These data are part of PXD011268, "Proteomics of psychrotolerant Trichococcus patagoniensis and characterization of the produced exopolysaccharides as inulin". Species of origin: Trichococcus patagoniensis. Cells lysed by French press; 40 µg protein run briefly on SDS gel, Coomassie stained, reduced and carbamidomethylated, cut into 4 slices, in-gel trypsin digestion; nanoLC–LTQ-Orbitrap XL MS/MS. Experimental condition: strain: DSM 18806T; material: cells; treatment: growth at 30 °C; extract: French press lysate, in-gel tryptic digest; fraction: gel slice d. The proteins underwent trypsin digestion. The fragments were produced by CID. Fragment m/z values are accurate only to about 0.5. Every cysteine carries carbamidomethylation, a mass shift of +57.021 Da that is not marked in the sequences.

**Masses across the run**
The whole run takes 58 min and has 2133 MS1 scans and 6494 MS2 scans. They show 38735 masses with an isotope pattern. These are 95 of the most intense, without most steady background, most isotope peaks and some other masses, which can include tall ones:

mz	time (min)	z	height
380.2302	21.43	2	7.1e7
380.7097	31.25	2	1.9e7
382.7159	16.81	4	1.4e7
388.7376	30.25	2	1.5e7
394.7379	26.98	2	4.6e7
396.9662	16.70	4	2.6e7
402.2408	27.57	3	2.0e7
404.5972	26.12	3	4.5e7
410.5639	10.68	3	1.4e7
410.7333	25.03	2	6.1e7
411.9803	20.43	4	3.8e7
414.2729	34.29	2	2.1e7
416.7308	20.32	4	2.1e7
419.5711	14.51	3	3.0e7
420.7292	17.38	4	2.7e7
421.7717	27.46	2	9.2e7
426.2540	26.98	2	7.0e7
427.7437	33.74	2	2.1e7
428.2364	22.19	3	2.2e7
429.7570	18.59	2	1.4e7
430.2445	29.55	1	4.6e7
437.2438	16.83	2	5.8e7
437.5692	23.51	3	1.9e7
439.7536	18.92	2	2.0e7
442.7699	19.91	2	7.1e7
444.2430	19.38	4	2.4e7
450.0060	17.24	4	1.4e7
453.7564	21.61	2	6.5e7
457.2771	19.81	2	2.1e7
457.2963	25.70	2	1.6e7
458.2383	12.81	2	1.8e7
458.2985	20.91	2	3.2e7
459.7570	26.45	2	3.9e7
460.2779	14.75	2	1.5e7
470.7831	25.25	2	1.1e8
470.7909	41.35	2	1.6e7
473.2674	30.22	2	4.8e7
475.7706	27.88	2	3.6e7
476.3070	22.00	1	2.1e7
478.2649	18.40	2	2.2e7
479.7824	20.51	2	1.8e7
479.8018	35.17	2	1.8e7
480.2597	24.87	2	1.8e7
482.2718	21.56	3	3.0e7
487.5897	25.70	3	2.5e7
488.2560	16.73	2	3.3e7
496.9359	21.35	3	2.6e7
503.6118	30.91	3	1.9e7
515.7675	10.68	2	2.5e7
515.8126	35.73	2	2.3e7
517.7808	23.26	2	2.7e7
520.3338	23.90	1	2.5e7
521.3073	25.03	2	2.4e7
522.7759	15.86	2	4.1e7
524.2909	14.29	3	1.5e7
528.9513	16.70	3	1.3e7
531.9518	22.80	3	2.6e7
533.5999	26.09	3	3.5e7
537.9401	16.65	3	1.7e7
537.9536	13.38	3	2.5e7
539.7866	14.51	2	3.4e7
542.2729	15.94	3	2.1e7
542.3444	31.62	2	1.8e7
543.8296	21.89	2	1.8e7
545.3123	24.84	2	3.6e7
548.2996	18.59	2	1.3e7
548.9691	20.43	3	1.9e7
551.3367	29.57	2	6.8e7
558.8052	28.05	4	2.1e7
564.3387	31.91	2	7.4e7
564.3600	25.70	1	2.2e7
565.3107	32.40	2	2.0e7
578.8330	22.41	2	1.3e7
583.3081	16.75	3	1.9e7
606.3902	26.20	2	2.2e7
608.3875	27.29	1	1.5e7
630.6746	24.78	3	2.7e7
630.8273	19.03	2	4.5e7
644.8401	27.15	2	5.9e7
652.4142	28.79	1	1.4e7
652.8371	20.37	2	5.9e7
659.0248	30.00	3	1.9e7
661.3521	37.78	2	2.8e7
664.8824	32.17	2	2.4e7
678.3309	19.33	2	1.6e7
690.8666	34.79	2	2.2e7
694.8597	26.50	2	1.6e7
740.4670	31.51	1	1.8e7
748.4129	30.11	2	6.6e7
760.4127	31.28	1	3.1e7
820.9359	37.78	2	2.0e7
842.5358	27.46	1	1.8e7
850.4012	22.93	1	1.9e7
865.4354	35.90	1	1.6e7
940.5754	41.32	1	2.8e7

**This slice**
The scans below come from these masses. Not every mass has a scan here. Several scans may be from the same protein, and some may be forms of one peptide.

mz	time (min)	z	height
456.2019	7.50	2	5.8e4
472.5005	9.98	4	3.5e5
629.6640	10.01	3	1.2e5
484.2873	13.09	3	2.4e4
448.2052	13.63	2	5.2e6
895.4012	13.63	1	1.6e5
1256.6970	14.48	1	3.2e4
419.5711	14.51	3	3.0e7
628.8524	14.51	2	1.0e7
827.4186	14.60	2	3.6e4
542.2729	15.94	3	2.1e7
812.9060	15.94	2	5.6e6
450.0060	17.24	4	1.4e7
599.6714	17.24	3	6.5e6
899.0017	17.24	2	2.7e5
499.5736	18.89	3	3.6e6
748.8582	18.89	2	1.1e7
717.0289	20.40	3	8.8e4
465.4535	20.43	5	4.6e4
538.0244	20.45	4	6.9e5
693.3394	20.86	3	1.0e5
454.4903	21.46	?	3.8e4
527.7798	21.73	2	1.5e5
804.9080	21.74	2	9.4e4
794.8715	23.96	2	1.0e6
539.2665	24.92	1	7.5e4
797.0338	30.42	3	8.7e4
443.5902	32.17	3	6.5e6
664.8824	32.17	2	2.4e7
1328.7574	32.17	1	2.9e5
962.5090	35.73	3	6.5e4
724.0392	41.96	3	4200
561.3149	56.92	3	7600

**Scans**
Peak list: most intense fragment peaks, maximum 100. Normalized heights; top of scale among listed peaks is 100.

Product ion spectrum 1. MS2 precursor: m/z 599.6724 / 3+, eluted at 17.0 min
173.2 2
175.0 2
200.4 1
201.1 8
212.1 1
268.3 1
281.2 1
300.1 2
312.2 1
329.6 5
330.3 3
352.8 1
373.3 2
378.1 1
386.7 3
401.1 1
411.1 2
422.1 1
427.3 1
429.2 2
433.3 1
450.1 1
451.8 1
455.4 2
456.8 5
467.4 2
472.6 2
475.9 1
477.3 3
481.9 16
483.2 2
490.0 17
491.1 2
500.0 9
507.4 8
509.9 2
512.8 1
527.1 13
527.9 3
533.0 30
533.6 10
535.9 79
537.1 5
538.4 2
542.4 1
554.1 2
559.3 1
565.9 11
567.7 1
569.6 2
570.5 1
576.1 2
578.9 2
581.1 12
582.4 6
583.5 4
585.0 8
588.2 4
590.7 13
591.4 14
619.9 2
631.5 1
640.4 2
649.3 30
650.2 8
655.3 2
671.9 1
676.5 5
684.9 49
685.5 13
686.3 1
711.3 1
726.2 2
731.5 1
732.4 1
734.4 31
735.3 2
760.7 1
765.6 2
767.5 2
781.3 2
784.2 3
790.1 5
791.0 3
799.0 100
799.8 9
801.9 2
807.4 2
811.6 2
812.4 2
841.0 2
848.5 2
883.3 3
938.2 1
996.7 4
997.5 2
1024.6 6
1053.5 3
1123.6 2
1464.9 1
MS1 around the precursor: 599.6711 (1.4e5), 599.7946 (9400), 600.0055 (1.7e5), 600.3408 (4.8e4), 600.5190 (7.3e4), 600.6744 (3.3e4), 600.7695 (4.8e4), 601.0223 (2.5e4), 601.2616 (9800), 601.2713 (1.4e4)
Peak identities: y1 175.0 | b2 201.1 | b3 330.3 | y7²⁺ 386.7 | b4 429.2 | y15³⁺ 490.0 | y10²⁺ 507.4 | y11-H2O²⁺ or y16-H2O³⁺ 527.1 | b12-H2O²⁺ or y16³⁺ 533.0 | y11²⁺ 535.9 | y12-H2O²⁺ 590.7 | b13²⁺ 619.9 | y13²⁺ 649.3 | y14²⁺ or b14²⁺ 684.9 | y15²⁺ 734.4 | y16-H2O²⁺ 790.1 | y16²⁺ 799.0 | y17²⁺ 848.5 | y11-NH3 1053.5
Interpretation: TVEVAVKGPGSGREAAIR - 0.99

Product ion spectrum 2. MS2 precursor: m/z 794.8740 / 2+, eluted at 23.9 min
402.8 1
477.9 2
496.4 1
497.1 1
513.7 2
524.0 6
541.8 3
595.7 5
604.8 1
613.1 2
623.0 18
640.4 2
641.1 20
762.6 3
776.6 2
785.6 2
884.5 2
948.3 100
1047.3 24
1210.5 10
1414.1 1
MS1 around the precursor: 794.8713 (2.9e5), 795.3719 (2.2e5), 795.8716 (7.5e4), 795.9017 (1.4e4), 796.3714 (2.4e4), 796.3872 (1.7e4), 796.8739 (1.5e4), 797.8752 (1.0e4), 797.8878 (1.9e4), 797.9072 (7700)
Peak identities: b5-H2O 524.0 | b5 541.8 | a6 613.1 | b6-H2O 623.0 | b6 641.1 | prec-H2O²⁺ 785.6 | y8 948.3 | y9 1047.3 | y10 1210.5
Interpretation: YGSAYVPM(+15.99)DETLAR - 0.90

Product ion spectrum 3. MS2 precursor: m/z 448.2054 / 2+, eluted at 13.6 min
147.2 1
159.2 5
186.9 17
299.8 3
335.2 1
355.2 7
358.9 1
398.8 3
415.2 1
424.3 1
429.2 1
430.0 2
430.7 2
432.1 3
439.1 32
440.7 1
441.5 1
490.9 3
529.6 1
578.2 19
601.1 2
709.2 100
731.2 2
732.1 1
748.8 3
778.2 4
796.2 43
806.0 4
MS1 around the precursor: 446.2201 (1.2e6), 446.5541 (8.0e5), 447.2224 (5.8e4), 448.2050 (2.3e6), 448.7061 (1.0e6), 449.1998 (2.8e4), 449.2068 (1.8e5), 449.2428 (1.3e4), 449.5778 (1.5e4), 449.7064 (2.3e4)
Peak identities: a2 159.2 | b2 186.9 | y6²⁺ 355.2 | y7²⁺ 398.8 | y4-NH3 432.1 | prec-H2O²⁺ 439.1 | y5 578.2 | y6 709.2 | y7-H2O 778.2 | y7 796.2
Interpretation: VSMENGMK - 0.99

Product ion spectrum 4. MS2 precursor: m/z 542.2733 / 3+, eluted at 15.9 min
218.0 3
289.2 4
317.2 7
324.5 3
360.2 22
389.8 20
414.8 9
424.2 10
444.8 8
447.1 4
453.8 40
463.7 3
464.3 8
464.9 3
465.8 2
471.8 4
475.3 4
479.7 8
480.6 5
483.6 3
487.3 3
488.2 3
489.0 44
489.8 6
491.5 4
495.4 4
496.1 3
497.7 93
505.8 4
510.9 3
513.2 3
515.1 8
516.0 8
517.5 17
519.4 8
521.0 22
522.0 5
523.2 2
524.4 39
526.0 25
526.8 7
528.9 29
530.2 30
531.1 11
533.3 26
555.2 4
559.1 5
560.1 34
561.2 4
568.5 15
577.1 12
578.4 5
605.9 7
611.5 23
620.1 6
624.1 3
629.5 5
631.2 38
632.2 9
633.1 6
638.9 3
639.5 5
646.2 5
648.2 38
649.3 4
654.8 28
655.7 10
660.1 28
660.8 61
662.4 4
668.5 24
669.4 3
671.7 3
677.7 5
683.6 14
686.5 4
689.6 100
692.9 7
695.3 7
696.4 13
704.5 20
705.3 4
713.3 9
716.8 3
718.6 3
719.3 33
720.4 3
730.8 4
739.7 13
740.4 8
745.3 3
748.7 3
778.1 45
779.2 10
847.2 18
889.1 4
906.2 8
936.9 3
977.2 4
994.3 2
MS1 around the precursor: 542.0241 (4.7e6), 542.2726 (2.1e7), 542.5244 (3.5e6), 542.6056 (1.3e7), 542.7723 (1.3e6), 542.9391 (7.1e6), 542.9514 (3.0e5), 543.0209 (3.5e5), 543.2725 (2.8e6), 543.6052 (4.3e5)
Peak identities: y2 218.0 | b3 317.2 | y4 or b7²⁺ 360.2 | y8²⁺ 389.8 | b8²⁺ 424.2 | y9²⁺ 453.8 | y5 or y10²⁺ 489.0 | b9²⁺ 497.7 | y11²⁺ or b10-H2O²⁺ 524.4 | b10²⁺ 533.3 | y6 560.1 | y6 M+1 561.2 | b11²⁺ 568.5 | b5 577.1 | y7 631.2 | y7 M+1 632.2 | b6 648.2 | b6 M+1 649.3 | y13²⁺ 654.8 | b13²⁺ 668.5 | b14²⁺ 704.5 | b7 719.3 | b7 M+1 720.4 | b15²⁺ or y15-H2O²⁺ 739.7 | y8 778.1 | y8 M+1 779.2 | b8 847.2 | y9 906.2 | b9 994.3
Interpretation: KSTPYAAQM(+15.99)AAEAAAK - 0.99

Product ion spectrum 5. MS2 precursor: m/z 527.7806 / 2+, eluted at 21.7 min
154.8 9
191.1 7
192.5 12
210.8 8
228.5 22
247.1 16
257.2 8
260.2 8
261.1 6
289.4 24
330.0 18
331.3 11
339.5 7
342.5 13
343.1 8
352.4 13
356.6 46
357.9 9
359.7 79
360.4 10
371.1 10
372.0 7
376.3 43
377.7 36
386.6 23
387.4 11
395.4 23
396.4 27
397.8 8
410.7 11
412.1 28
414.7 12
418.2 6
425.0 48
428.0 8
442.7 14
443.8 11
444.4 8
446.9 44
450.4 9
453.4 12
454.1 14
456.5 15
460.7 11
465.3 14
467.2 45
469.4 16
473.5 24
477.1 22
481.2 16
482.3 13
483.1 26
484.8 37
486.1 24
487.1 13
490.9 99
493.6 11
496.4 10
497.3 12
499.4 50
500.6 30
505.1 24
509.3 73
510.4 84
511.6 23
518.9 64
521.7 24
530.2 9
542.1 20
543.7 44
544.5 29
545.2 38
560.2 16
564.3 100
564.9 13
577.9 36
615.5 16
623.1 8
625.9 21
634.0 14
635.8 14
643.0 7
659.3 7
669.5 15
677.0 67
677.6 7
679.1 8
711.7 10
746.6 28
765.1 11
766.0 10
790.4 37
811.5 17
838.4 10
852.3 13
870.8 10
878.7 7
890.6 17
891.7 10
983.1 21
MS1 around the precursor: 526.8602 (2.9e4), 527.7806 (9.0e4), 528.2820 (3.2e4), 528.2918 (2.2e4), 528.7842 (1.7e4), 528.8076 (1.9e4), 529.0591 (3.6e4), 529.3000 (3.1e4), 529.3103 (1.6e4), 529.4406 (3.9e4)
Peak identities: y3-H2O 357.9 | b3 377.7 | y4 477.1 | b4 490.9 | prec-H2O²⁺ 518.9 | b5 577.9 | y6 677.0 | b6 679.1 | y7 790.4
Interpretation: YTILSTSNR - 0.99

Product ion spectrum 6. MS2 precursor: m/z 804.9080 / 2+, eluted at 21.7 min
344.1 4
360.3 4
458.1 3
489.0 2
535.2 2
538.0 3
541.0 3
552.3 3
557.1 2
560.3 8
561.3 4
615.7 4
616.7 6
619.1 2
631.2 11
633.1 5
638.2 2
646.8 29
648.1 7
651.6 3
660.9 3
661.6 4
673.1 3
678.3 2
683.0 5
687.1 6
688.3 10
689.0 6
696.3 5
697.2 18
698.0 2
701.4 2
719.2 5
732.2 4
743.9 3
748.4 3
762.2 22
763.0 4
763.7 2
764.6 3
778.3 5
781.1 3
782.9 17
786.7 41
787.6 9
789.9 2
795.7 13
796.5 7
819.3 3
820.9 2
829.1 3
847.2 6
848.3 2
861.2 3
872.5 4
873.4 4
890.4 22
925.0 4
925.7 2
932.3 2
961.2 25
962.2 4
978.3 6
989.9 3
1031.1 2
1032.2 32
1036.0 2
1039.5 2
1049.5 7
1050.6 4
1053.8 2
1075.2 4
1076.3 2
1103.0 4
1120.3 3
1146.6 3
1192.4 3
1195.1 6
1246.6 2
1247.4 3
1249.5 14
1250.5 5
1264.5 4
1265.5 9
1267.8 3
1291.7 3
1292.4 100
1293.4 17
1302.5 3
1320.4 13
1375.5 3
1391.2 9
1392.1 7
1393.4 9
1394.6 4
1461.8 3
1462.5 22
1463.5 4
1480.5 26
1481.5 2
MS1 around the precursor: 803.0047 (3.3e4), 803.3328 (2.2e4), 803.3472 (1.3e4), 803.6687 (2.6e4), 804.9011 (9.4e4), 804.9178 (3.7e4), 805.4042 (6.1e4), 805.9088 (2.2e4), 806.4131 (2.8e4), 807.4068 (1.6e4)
Compared with scan 4, the neutral mass is about 16.00 Da lighter. The peaks in common include that scan's b6, b7 and b8. Shifted by that mass, divided by the ion's charge: that scan's b9 to 978.3, y8 to 762.2, y9 to 890.4, y13²⁺ to 646.8.
Peak identities: y5 489.0 | y7 or b6-NH3 631.2 | y13²⁺ 646.8 | b6 648.1 | y14-H2O²⁺ 688.3 | y14²⁺ 697.2 | b7 719.2 | y8 762.2 | y8 M+1 763.0 | prec-H2O²⁺ 795.7 | b8 847.2 | b8 M+1 848.3 | y9 890.4 | y10 or b9-NH3 961.2 | b9 978.3 | y11 1032.2 | b11 1120.3 | b12 1249.5 | b12 M+1 1250.5 | y13 1292.4 | y13 M+1 1293.4 | b13-H2O 1302.5 | b13 1320.4 | y14-H2O 1375.5 | y14 1393.4 | y14 M+1 1394.6 | b15 1462.5 | y15 1480.5 | y15 M+1 1481.5
Interpretation: KSTPYAAQMAAEAAAK - 0.99

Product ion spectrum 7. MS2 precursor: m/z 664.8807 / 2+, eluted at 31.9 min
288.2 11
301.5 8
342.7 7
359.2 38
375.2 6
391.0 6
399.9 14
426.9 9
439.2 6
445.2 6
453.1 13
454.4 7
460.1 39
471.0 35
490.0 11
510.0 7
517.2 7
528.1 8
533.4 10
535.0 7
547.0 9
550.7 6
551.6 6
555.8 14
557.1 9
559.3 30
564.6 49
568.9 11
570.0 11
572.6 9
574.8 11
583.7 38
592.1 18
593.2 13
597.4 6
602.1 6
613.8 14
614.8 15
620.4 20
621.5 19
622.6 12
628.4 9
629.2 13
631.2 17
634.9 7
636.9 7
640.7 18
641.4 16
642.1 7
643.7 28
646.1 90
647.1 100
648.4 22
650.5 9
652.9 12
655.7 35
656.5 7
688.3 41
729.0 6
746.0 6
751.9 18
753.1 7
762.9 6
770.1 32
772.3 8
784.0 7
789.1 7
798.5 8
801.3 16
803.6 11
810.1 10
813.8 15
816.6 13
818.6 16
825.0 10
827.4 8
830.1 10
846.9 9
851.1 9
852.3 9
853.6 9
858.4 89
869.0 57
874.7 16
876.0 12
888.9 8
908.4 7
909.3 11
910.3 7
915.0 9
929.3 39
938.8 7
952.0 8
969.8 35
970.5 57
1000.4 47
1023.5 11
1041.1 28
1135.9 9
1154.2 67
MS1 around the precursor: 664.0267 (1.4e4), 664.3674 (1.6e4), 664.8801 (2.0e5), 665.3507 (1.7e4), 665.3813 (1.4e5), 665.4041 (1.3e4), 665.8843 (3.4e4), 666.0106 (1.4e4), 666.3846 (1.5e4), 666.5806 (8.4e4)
Peak identities: y2 288.2 | y3 359.2 | b4 399.9 | b5-H2O 453.1 | y4 460.1 | b5 471.0 | b6-H2O 510.0 | b6 528.1 | y5 559.3 | y11²⁺ 564.6 | b7 641.4 | prec-H2O²⁺ 655.7 | y6 688.3 | b8 770.1 | y7 801.3 | y8 858.4 | y9 929.3 | b10 970.5 | y10 1000.4
Interpretation: SLQAAGLEVTAIR - 0.99

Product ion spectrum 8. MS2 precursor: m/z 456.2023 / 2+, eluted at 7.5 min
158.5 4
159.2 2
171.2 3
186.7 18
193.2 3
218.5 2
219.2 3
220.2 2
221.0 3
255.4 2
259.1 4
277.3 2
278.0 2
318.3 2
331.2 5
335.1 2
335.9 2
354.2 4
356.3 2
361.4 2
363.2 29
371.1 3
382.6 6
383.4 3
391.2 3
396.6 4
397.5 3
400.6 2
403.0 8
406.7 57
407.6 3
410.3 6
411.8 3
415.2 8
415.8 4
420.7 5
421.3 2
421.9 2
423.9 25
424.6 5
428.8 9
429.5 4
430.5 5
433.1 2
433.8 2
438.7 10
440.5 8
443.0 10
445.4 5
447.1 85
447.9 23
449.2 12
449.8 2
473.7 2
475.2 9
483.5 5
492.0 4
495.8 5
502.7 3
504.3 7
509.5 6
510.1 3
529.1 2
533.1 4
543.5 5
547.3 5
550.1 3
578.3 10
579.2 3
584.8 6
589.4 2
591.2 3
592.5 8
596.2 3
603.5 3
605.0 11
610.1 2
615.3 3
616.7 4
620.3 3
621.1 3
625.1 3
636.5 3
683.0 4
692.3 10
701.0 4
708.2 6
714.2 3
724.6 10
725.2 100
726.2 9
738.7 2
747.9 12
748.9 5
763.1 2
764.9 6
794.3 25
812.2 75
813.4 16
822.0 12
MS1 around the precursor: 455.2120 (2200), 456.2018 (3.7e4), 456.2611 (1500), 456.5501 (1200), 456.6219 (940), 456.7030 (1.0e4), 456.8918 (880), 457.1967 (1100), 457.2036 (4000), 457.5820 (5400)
Compared with scan 3, the neutral mass is about 15.99 Da heavier. Shared peaks include that scan's y5. Moved by the same mass, divided by the ion's charge: scan 3's y6 to 725.2, y6²⁺ to 363.2, y7 to 812.2, y7²⁺ to 406.7.
Peak identities: y2 278.0 | y3 335.1 | y6²⁺ 363.2 | y7²⁺ 406.7 | prec-H2O²⁺ 447.1 | y4 449.2 | y5 578.3 | y5 M+1 579.2 | y6 725.2 | y6 M+1 726.2 | y7-H2O 794.3 | y7 812.2
Interpretation: VSM(+15.99)ENGMK - 0.98

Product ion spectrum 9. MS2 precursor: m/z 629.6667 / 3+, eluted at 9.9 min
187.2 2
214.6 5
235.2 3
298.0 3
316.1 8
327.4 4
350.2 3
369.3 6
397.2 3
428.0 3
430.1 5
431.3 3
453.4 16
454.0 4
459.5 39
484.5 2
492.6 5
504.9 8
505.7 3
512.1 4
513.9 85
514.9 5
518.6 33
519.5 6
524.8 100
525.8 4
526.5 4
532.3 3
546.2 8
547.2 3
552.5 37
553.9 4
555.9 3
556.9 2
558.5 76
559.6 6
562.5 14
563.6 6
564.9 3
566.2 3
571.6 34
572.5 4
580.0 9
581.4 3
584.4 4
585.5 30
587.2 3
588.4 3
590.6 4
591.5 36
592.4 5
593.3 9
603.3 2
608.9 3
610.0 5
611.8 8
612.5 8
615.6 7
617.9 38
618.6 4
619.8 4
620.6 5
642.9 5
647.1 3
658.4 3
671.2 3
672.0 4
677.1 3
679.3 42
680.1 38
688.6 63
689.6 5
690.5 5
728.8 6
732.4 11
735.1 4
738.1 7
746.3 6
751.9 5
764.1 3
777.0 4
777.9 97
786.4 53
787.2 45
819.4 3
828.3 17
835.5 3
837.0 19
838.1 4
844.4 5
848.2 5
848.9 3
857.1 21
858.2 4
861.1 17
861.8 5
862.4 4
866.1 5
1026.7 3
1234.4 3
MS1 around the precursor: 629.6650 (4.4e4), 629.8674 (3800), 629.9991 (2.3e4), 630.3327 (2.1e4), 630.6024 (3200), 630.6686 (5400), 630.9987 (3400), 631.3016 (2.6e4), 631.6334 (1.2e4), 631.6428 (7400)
Peak identities: a2 187.2 | b3 316.1 | y8²⁺ 513.9 | y13³⁺ 524.8 | y14³⁺ 558.5 | y9-H2O²⁺ 562.5 | y9²⁺ 571.6 | y15³⁺ 591.5 | b11²⁺ 617.9 | y11²⁺ 688.6 | y12²⁺ 738.1 | b7 746.3 | y13²⁺ 786.4 | y14-H2O²⁺ or y14-NH3²⁺ 828.3 | y14²⁺ 837.0 | b15²⁺ 857.1 | b8 861.1 | y8 1026.7 | b11 1234.4
Interpretation: DVTPVPHN(+0.98)GCRPPKRR - 0.99

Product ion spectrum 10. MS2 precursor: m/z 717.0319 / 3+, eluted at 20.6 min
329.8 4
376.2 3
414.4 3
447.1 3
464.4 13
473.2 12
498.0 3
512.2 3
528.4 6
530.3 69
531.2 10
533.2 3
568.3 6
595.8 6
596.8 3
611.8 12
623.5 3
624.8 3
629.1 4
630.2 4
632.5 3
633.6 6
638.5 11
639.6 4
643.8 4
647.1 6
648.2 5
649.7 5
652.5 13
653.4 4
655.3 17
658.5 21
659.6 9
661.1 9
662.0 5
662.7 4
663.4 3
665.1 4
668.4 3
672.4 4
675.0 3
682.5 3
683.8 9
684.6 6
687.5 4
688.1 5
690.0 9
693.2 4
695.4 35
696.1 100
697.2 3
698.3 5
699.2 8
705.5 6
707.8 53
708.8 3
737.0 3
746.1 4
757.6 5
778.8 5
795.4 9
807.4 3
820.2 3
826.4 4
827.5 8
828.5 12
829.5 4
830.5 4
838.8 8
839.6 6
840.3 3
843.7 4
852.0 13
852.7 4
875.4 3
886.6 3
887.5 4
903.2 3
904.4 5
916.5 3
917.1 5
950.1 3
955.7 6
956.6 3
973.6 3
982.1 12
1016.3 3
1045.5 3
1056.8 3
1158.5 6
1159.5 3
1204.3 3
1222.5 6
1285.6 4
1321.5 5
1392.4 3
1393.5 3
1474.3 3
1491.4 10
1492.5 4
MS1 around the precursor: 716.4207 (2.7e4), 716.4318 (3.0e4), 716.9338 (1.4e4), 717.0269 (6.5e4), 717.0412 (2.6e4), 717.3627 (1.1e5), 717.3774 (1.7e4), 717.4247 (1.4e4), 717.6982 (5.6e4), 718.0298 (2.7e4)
Peak identities: y4 376.2 | y10²⁺ 464.4 | y5 473.2 | y6 530.3 | y6 M+1 531.2 | b11²⁺ 611.8 | b12-H2O²⁺ 652.5 | y19³⁺ 655.3 | y7 658.5 | y7 M+1 659.6 | y16²⁺ 795.4 | y9 828.5 | y9 M+1 829.5 | y17²⁺ 852.0 | b8-H2O 875.4 | y19²⁺ 982.1 | b11 1222.5 | b12 1321.5
Interpretation: VSMENGM(+15.99)KTVEVAVKGPGSGR - 0.98

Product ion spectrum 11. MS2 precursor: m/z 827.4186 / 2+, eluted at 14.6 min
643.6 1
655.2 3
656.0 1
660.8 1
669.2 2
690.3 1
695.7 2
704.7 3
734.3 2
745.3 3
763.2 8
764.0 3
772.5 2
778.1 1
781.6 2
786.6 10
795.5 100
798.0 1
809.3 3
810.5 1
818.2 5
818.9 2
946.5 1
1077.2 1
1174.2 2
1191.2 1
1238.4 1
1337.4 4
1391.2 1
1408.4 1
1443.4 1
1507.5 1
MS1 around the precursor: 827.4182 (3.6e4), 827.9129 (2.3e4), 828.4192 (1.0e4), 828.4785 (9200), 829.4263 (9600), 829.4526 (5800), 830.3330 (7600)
Peak identities: b12²⁺ 669.2 | b13²⁺ 704.7 | y7 745.3 | b7-H2O 763.2 | prec-H2O²⁺ 818.2 | y11-NH3 1174.2 | b12 1337.4
Interpretation: VSM(+15.99)ENGM(+15.99)KTVEVAVK - 0.99

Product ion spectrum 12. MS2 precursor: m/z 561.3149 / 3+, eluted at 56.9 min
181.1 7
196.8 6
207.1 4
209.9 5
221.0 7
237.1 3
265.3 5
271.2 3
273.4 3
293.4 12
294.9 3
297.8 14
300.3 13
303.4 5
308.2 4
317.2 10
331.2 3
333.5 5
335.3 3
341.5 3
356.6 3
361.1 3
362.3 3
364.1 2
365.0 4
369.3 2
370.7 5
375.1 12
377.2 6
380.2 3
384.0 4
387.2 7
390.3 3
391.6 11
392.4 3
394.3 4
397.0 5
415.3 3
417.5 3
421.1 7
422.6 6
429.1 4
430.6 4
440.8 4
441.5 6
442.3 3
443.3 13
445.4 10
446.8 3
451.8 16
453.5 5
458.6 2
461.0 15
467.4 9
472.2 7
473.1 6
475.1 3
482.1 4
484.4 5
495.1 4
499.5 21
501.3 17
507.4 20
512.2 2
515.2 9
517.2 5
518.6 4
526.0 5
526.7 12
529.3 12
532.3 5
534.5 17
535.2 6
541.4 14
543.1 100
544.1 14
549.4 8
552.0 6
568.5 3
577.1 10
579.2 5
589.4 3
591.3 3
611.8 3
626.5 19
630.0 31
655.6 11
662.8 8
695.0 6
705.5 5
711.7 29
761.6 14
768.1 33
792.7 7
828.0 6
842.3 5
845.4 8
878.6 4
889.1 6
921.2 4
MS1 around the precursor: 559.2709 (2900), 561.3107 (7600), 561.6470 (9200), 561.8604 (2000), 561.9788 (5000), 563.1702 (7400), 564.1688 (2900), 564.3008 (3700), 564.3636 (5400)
Peak identities: y8²⁺ 445.4 | y5 501.3 | y9²⁺ 526.7 | b6 630.0 | b12²⁺ 655.6 | y7 761.6 | b14²⁺ 768.1
Interpretation: QLSETAYQFIAGLIK - 0.90

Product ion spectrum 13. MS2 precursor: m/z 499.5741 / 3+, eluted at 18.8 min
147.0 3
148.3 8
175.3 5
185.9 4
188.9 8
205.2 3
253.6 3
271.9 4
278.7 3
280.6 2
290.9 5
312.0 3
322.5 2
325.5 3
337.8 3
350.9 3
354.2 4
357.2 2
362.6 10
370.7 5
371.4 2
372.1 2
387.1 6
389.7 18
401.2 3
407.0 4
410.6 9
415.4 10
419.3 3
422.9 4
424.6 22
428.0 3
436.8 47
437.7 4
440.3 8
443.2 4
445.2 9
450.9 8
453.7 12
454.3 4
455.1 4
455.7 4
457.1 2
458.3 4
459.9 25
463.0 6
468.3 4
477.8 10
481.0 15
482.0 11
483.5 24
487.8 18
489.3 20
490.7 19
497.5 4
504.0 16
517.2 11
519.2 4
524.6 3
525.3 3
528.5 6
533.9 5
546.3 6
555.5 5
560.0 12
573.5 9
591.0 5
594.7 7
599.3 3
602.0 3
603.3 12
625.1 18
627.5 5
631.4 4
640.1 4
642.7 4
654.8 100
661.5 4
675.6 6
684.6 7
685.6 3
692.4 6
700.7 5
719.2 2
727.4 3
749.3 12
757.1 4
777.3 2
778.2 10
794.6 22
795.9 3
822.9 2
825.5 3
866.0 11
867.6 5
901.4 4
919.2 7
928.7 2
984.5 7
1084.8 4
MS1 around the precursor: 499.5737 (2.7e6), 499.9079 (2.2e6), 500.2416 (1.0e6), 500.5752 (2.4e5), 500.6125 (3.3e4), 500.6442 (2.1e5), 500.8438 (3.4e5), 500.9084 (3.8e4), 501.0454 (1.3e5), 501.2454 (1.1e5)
Against scan 4, this peptide measures about 128.10 Da lighter. The peaks in common include that scan's y6, y8, y8²⁺, y9²⁺ and y13²⁺. Moved by the same mass: scan 4's b3 to 188.9 (b2 here), b7 to 591.0 (b6 here), b8 to 719.2 (b7 here), b9 to 866.0 (b8 here).
Peak identities: y1 147.0 | b2 188.9 | y8²⁺ 389.7 | b8-H2O²⁺ 424.6 | y9²⁺ 453.7 | b9-H2O²⁺ 459.9 | y10²⁺ 489.3 | y6 560.0 | b6 591.0 | y13²⁺ 654.8 | b7 719.2 | y8 778.2 | b8 866.0
Interpretation: STPYAAQM(+15.99)AAEAAAK - 0.95

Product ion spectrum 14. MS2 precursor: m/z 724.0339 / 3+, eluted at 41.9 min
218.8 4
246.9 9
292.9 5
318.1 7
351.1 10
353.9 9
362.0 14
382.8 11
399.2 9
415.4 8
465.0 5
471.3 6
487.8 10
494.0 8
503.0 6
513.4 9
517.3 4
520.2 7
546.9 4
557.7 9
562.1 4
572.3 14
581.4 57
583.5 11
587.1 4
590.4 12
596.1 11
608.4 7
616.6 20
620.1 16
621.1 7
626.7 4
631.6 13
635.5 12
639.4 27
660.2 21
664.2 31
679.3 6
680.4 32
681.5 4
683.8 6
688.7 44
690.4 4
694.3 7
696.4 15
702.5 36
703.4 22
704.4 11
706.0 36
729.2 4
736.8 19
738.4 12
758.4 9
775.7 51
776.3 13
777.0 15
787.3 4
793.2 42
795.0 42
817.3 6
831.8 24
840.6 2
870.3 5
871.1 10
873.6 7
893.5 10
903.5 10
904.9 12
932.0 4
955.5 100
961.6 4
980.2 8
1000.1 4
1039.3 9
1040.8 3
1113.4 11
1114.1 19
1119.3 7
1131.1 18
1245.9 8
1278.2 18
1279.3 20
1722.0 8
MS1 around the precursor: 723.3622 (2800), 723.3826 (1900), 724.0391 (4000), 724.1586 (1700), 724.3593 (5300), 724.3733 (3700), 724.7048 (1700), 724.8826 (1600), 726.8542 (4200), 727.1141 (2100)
Peak identities: b3 362.0 | y9²⁺ 520.2 | y5 581.4 | b5 620.1 | b5 M+1 621.1 | y6 or b12-H2O²⁺ 680.4 | b13-H2O²⁺ 736.8 | y14²⁺ 775.7 | y7 793.2 | b14²⁺ 795.0 | y16²⁺ 904.9 | y17²⁺ 955.5 | y9 1039.3 | b10-H2O 1113.4 | b11 1278.2
Interpretation: IM(+15.99)TEEPDADIFVLVPEHAK - 0.99

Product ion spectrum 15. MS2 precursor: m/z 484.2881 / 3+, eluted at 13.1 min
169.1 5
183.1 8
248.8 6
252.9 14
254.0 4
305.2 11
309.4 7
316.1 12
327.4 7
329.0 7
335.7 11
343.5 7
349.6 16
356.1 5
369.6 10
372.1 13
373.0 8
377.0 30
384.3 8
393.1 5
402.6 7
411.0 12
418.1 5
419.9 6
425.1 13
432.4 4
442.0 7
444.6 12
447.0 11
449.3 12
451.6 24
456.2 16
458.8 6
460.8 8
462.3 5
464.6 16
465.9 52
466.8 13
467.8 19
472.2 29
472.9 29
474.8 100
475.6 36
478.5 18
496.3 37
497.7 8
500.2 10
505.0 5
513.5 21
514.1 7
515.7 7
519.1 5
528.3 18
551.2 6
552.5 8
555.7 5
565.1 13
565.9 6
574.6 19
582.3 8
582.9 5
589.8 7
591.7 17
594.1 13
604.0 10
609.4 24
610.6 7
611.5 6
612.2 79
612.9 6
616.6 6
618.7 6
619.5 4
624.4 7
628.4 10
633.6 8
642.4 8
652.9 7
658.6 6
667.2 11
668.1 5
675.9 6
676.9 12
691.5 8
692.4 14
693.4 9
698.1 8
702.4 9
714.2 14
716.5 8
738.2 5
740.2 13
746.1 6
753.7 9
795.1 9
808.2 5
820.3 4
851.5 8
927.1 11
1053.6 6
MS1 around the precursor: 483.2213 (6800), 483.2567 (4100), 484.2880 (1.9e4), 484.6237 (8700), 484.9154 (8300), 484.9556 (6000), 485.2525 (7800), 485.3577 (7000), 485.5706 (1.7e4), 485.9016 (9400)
Peak identities: y5²⁺ 305.2 | b6²⁺ 349.6 | y7²⁺ 377.0 | b7-H2O²⁺ 384.3 | y3 425.1 | y8²⁺ 442.0 | y12³⁺ 451.6 | y4 496.3 | b11²⁺ 582.3 | y5 609.4 | y5 M+1 610.6 | y11²⁺ 612.2 | y12²⁺ 676.9
Interpretation: VKKNVESGIAHIR - 0.95

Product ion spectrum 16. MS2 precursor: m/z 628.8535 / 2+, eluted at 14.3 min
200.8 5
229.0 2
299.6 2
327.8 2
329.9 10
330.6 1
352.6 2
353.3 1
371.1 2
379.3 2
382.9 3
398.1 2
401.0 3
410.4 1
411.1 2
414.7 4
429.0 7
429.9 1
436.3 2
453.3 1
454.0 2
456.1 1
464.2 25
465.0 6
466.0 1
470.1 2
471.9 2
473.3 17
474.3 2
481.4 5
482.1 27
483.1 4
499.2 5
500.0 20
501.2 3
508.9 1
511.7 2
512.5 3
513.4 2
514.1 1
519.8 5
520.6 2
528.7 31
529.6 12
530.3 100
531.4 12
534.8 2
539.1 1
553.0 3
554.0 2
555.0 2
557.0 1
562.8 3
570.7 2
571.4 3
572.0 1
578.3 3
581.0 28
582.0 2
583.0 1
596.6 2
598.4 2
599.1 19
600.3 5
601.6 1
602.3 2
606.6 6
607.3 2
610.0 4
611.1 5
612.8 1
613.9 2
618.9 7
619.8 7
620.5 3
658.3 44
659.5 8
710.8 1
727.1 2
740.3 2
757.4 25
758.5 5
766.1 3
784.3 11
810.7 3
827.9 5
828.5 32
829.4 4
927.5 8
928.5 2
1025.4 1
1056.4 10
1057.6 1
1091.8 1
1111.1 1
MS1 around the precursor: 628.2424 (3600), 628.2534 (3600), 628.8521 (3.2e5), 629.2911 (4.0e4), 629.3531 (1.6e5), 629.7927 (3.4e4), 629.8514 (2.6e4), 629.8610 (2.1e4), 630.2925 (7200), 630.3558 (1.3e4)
Compared with scan 1, the neutral mass is about 540.30 Da lighter. The peaks in common include scan 1's b4. Shifted by that mass, divided by the ion's charge: scan 1's y15²⁺ to 464.2 (y10²⁺ here), y16²⁺ to 528.7 (y11²⁺ here), y17²⁺ to 578.3 (y12²⁺ here).
Peak identities: y7²⁺ or b3 329.9 | a4 401.0 | y9²⁺ 414.7 | b4 429.0 | b4 M+1 429.9 | y10²⁺ 464.2 | y5 473.3 | y5 M+1 474.3 | b5-H2O 482.1 | b5-H2O M+1 483.1 | b5 500.0 | y11²⁺ 528.7 | y6 530.3 | y6 M+1 531.4 | y12²⁺ 578.3 | b6 599.1 | b6 M+1 600.3 | y7 658.3 | y7 M+1 659.5 | y8-NH3 740.3 | y8 757.4 | y8 M+1 758.5 | b8 784.3 | y9 828.5 | y9 M+1 829.4 | y10 927.5 | y10 M+1 928.5 | y11 1056.4
Interpretation: TVEVAVKGPGSGR - 0.99

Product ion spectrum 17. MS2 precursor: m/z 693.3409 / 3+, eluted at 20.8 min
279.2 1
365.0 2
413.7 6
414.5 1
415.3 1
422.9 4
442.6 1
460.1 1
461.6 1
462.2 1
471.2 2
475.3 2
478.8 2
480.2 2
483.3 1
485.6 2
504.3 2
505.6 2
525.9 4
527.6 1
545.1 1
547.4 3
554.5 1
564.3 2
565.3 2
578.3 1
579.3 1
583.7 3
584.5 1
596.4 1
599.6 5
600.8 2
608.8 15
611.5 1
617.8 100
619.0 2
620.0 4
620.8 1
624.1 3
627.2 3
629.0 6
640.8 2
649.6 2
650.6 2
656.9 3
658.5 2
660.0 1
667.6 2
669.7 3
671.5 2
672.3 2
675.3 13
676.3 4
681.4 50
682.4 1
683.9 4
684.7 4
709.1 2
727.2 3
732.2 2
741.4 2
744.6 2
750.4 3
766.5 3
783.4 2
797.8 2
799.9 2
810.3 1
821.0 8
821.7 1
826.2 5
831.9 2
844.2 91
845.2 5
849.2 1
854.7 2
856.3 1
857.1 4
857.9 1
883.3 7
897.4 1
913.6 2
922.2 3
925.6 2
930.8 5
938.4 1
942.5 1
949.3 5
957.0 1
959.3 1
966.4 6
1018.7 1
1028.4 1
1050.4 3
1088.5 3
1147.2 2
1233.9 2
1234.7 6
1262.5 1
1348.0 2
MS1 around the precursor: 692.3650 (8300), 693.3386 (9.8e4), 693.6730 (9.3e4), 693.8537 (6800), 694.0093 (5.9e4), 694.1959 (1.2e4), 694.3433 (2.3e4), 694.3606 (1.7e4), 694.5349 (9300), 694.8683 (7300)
Peak identities: y3 365.0 | y4 480.2 | y11-H2O²⁺ 608.8 | y11²⁺ 617.8 | b6-NH3 627.2 | b7-H2O 727.2 | b14²⁺ 750.4 | y14²⁺ 766.5 | b15²⁺ 799.9 | y7 821.0 | b8-H2O 826.2 | b8 844.2 | b8 M+1 845.2 | b17²⁺ 930.8 | y8 949.3 | b18²⁺ 966.4 | y9 1050.4
Interpretation: SDEKSPTVPSTQNQVDFAK - 0.99

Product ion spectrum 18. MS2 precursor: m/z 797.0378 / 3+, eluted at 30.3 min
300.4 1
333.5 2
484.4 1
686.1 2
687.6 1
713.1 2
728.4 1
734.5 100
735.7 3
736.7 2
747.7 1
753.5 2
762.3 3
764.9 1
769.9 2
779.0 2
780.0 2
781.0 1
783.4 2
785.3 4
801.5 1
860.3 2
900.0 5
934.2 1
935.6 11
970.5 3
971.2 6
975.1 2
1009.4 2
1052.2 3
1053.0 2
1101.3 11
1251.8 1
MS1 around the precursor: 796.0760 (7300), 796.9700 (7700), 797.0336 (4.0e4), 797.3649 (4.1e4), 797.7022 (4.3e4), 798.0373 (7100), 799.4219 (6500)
Peak identities: y21³⁺ 734.5 | y17²⁺ 900.0 | y18²⁺ 935.6 | y20²⁺ 1052.2 | y21²⁺ 1101.3
Interpretation: STPYAAQM(+15.99)AAEAAAKVSM(+15.99)ENGMK - 0.35; alternatively STPYAAQM(+15.99)AAEAAAKVSMENGM(+15.99)K - 0.30; alternatively STPYAAQMAAEAAAKVSM(+15.99)ENGM(+15.99)K - 0.25

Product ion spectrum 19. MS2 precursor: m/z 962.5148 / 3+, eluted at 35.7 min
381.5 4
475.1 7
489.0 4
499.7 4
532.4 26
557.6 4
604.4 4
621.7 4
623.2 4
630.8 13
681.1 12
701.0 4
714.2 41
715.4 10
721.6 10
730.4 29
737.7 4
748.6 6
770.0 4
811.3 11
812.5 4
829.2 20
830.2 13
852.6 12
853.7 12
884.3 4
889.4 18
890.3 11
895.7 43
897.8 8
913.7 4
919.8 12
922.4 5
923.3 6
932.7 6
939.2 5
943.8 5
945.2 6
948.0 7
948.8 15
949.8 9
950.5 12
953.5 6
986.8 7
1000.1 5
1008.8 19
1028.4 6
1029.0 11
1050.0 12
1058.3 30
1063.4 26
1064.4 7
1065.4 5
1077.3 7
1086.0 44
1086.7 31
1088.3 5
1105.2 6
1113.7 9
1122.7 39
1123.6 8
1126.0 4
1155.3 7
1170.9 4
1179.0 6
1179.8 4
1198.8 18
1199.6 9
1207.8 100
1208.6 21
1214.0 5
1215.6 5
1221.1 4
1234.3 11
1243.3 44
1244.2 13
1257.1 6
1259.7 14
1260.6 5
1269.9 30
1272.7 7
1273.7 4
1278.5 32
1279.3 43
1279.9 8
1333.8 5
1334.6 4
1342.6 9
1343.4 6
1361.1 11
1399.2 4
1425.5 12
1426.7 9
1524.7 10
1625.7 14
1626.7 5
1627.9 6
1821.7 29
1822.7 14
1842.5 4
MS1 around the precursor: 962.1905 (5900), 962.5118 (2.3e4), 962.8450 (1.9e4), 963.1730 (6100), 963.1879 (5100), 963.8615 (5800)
Peak identities: y9²⁺ 532.4 | b7-H2O 623.2 | y6 714.2 | y6 M+1 715.4 | y13²⁺ 730.4 | y7-H2O 811.3 | y7 829.2 | y7 M+1 830.2 | y25³⁺ 895.7 | y16²⁺ 922.4 | y18²⁺ 1008.8 | b20²⁺ 1029.0 | y19²⁺ 1058.3 | y9 1063.4 | y9 M+1 1064.4 | b21²⁺ 1086.0 | y20²⁺ 1122.7 | y21²⁺ 1179.0 | y22²⁺ 1207.8 | y23²⁺ 1243.3 | y11 1259.7 | y11 M+1 1260.6 | b24²⁺ 1272.7 | y24²⁺ 1278.5 | y25²⁺ 1342.6 | b26-NH3²⁺ or b26-H2O²⁺ 1361.1 | y26²⁺ 1399.2 | b14 1425.5 | b15 1524.7 | b16 1625.7 | b16 M+1 1626.7 | b18 1821.7 | b18 M+1 1822.7
Interpretation: SLQAAGLEVTAIRDVTPVPHN(+0.98)GCRPPK via the M+1 peak - 0.90

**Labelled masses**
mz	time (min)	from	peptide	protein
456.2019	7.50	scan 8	VSM(+15.99)ENGMK	rpsK
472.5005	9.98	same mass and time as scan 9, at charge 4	DVTPVPHN(+0.98)GCRPPKRR	rpsK
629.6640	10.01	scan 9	DVTPVPHN(+0.98)GCRPPKRR	rpsK
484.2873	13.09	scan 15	VKKNVESGIAHIR	rpsK
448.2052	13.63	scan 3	VSMENGMK	rpsK
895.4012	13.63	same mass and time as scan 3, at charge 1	VSMENGMK	rpsK
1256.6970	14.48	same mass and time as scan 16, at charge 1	TVEVAVKGPGSGR	rpsK
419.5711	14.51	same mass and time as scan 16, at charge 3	TVEVAVKGPGSGR	rpsK
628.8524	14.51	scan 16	TVEVAVKGPGSGR	rpsK
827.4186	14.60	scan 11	VSM(+15.99)ENGM(+15.99)KTVEVAVK	rpsK
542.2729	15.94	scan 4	KSTPYAAQM(+15.99)AAEAAAK	rpsK
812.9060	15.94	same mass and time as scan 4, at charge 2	KSTPYAAQM(+15.99)AAEAAAK	rpsK
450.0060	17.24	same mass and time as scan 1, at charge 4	TVEVAVKGPGSGREAAIR	rpsK
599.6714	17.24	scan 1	TVEVAVKGPGSGREAAIR	rpsK
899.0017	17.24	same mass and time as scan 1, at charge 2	TVEVAVKGPGSGREAAIR	rpsK
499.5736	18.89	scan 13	STPYAAQM(+15.99)AAEAAAK	rpsK
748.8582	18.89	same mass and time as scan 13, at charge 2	STPYAAQM(+15.99)AAEAAAK	rpsK
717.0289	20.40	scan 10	VSMENGM(+15.99)KTVEVAVKGPGSGR	rpsK
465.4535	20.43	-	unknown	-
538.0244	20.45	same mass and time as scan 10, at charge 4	VSMENGM(+15.99)KTVEVAVKGPGSGR	rpsK
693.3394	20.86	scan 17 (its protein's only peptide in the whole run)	SDEKSPTVPSTQNQVDFAK	pepT (rests on one peptide)
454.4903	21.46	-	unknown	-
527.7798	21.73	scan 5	YTILSTSNR	DNA helicase/exodeoxyribonuclease V subunit B (A0A2T5IL00)
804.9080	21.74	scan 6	KSTPYAAQMAAEAAAK	rpsK
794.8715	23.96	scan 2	YGSAYVPM(+15.99)DETLAR	hisB
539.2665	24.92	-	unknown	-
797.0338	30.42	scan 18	STPYAAQM(+15.99)AAEAAAKVSM(+15.99)ENGMK (site uncertain)	rpsK
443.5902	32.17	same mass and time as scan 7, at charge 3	SLQAAGLEVTAIR	rpsK
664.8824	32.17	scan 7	SLQAAGLEVTAIR	rpsK
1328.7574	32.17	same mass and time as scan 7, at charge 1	SLQAAGLEVTAIR	rpsK
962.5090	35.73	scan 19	SLQAAGLEVTAIRDVTPVPHN(+0.98)GCRPPK via the M+1 peak	rpsK
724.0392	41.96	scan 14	IM(+15.99)TEEPDADIFVLVPEHAK	DNA helicase/exodeoxyribonuclease V subunit B (A0A2T5IL00)
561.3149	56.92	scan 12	QLSETAYQFIAGLIK	Glutamine synthetase (A0A2T5IJL2)

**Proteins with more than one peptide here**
- Scans 1, 3, 4, 6, 7, 8, 9, 10, 11, 13, 15, 16, 18 and 19: 12 peptides of Small ribosomal subunit protein uS11 (rpsK, A0A2T5IP70). These scans cover residues 11-23 and 56-126 of its 128 residues.
- Scans 5 and 14: 2 peptides of DNA helicase/exodeoxyribonuclease V subunit B (C8U37_10873, A0A2T5IL00). These scans cover residues 25-43 and 910-918 of its 1215 residues.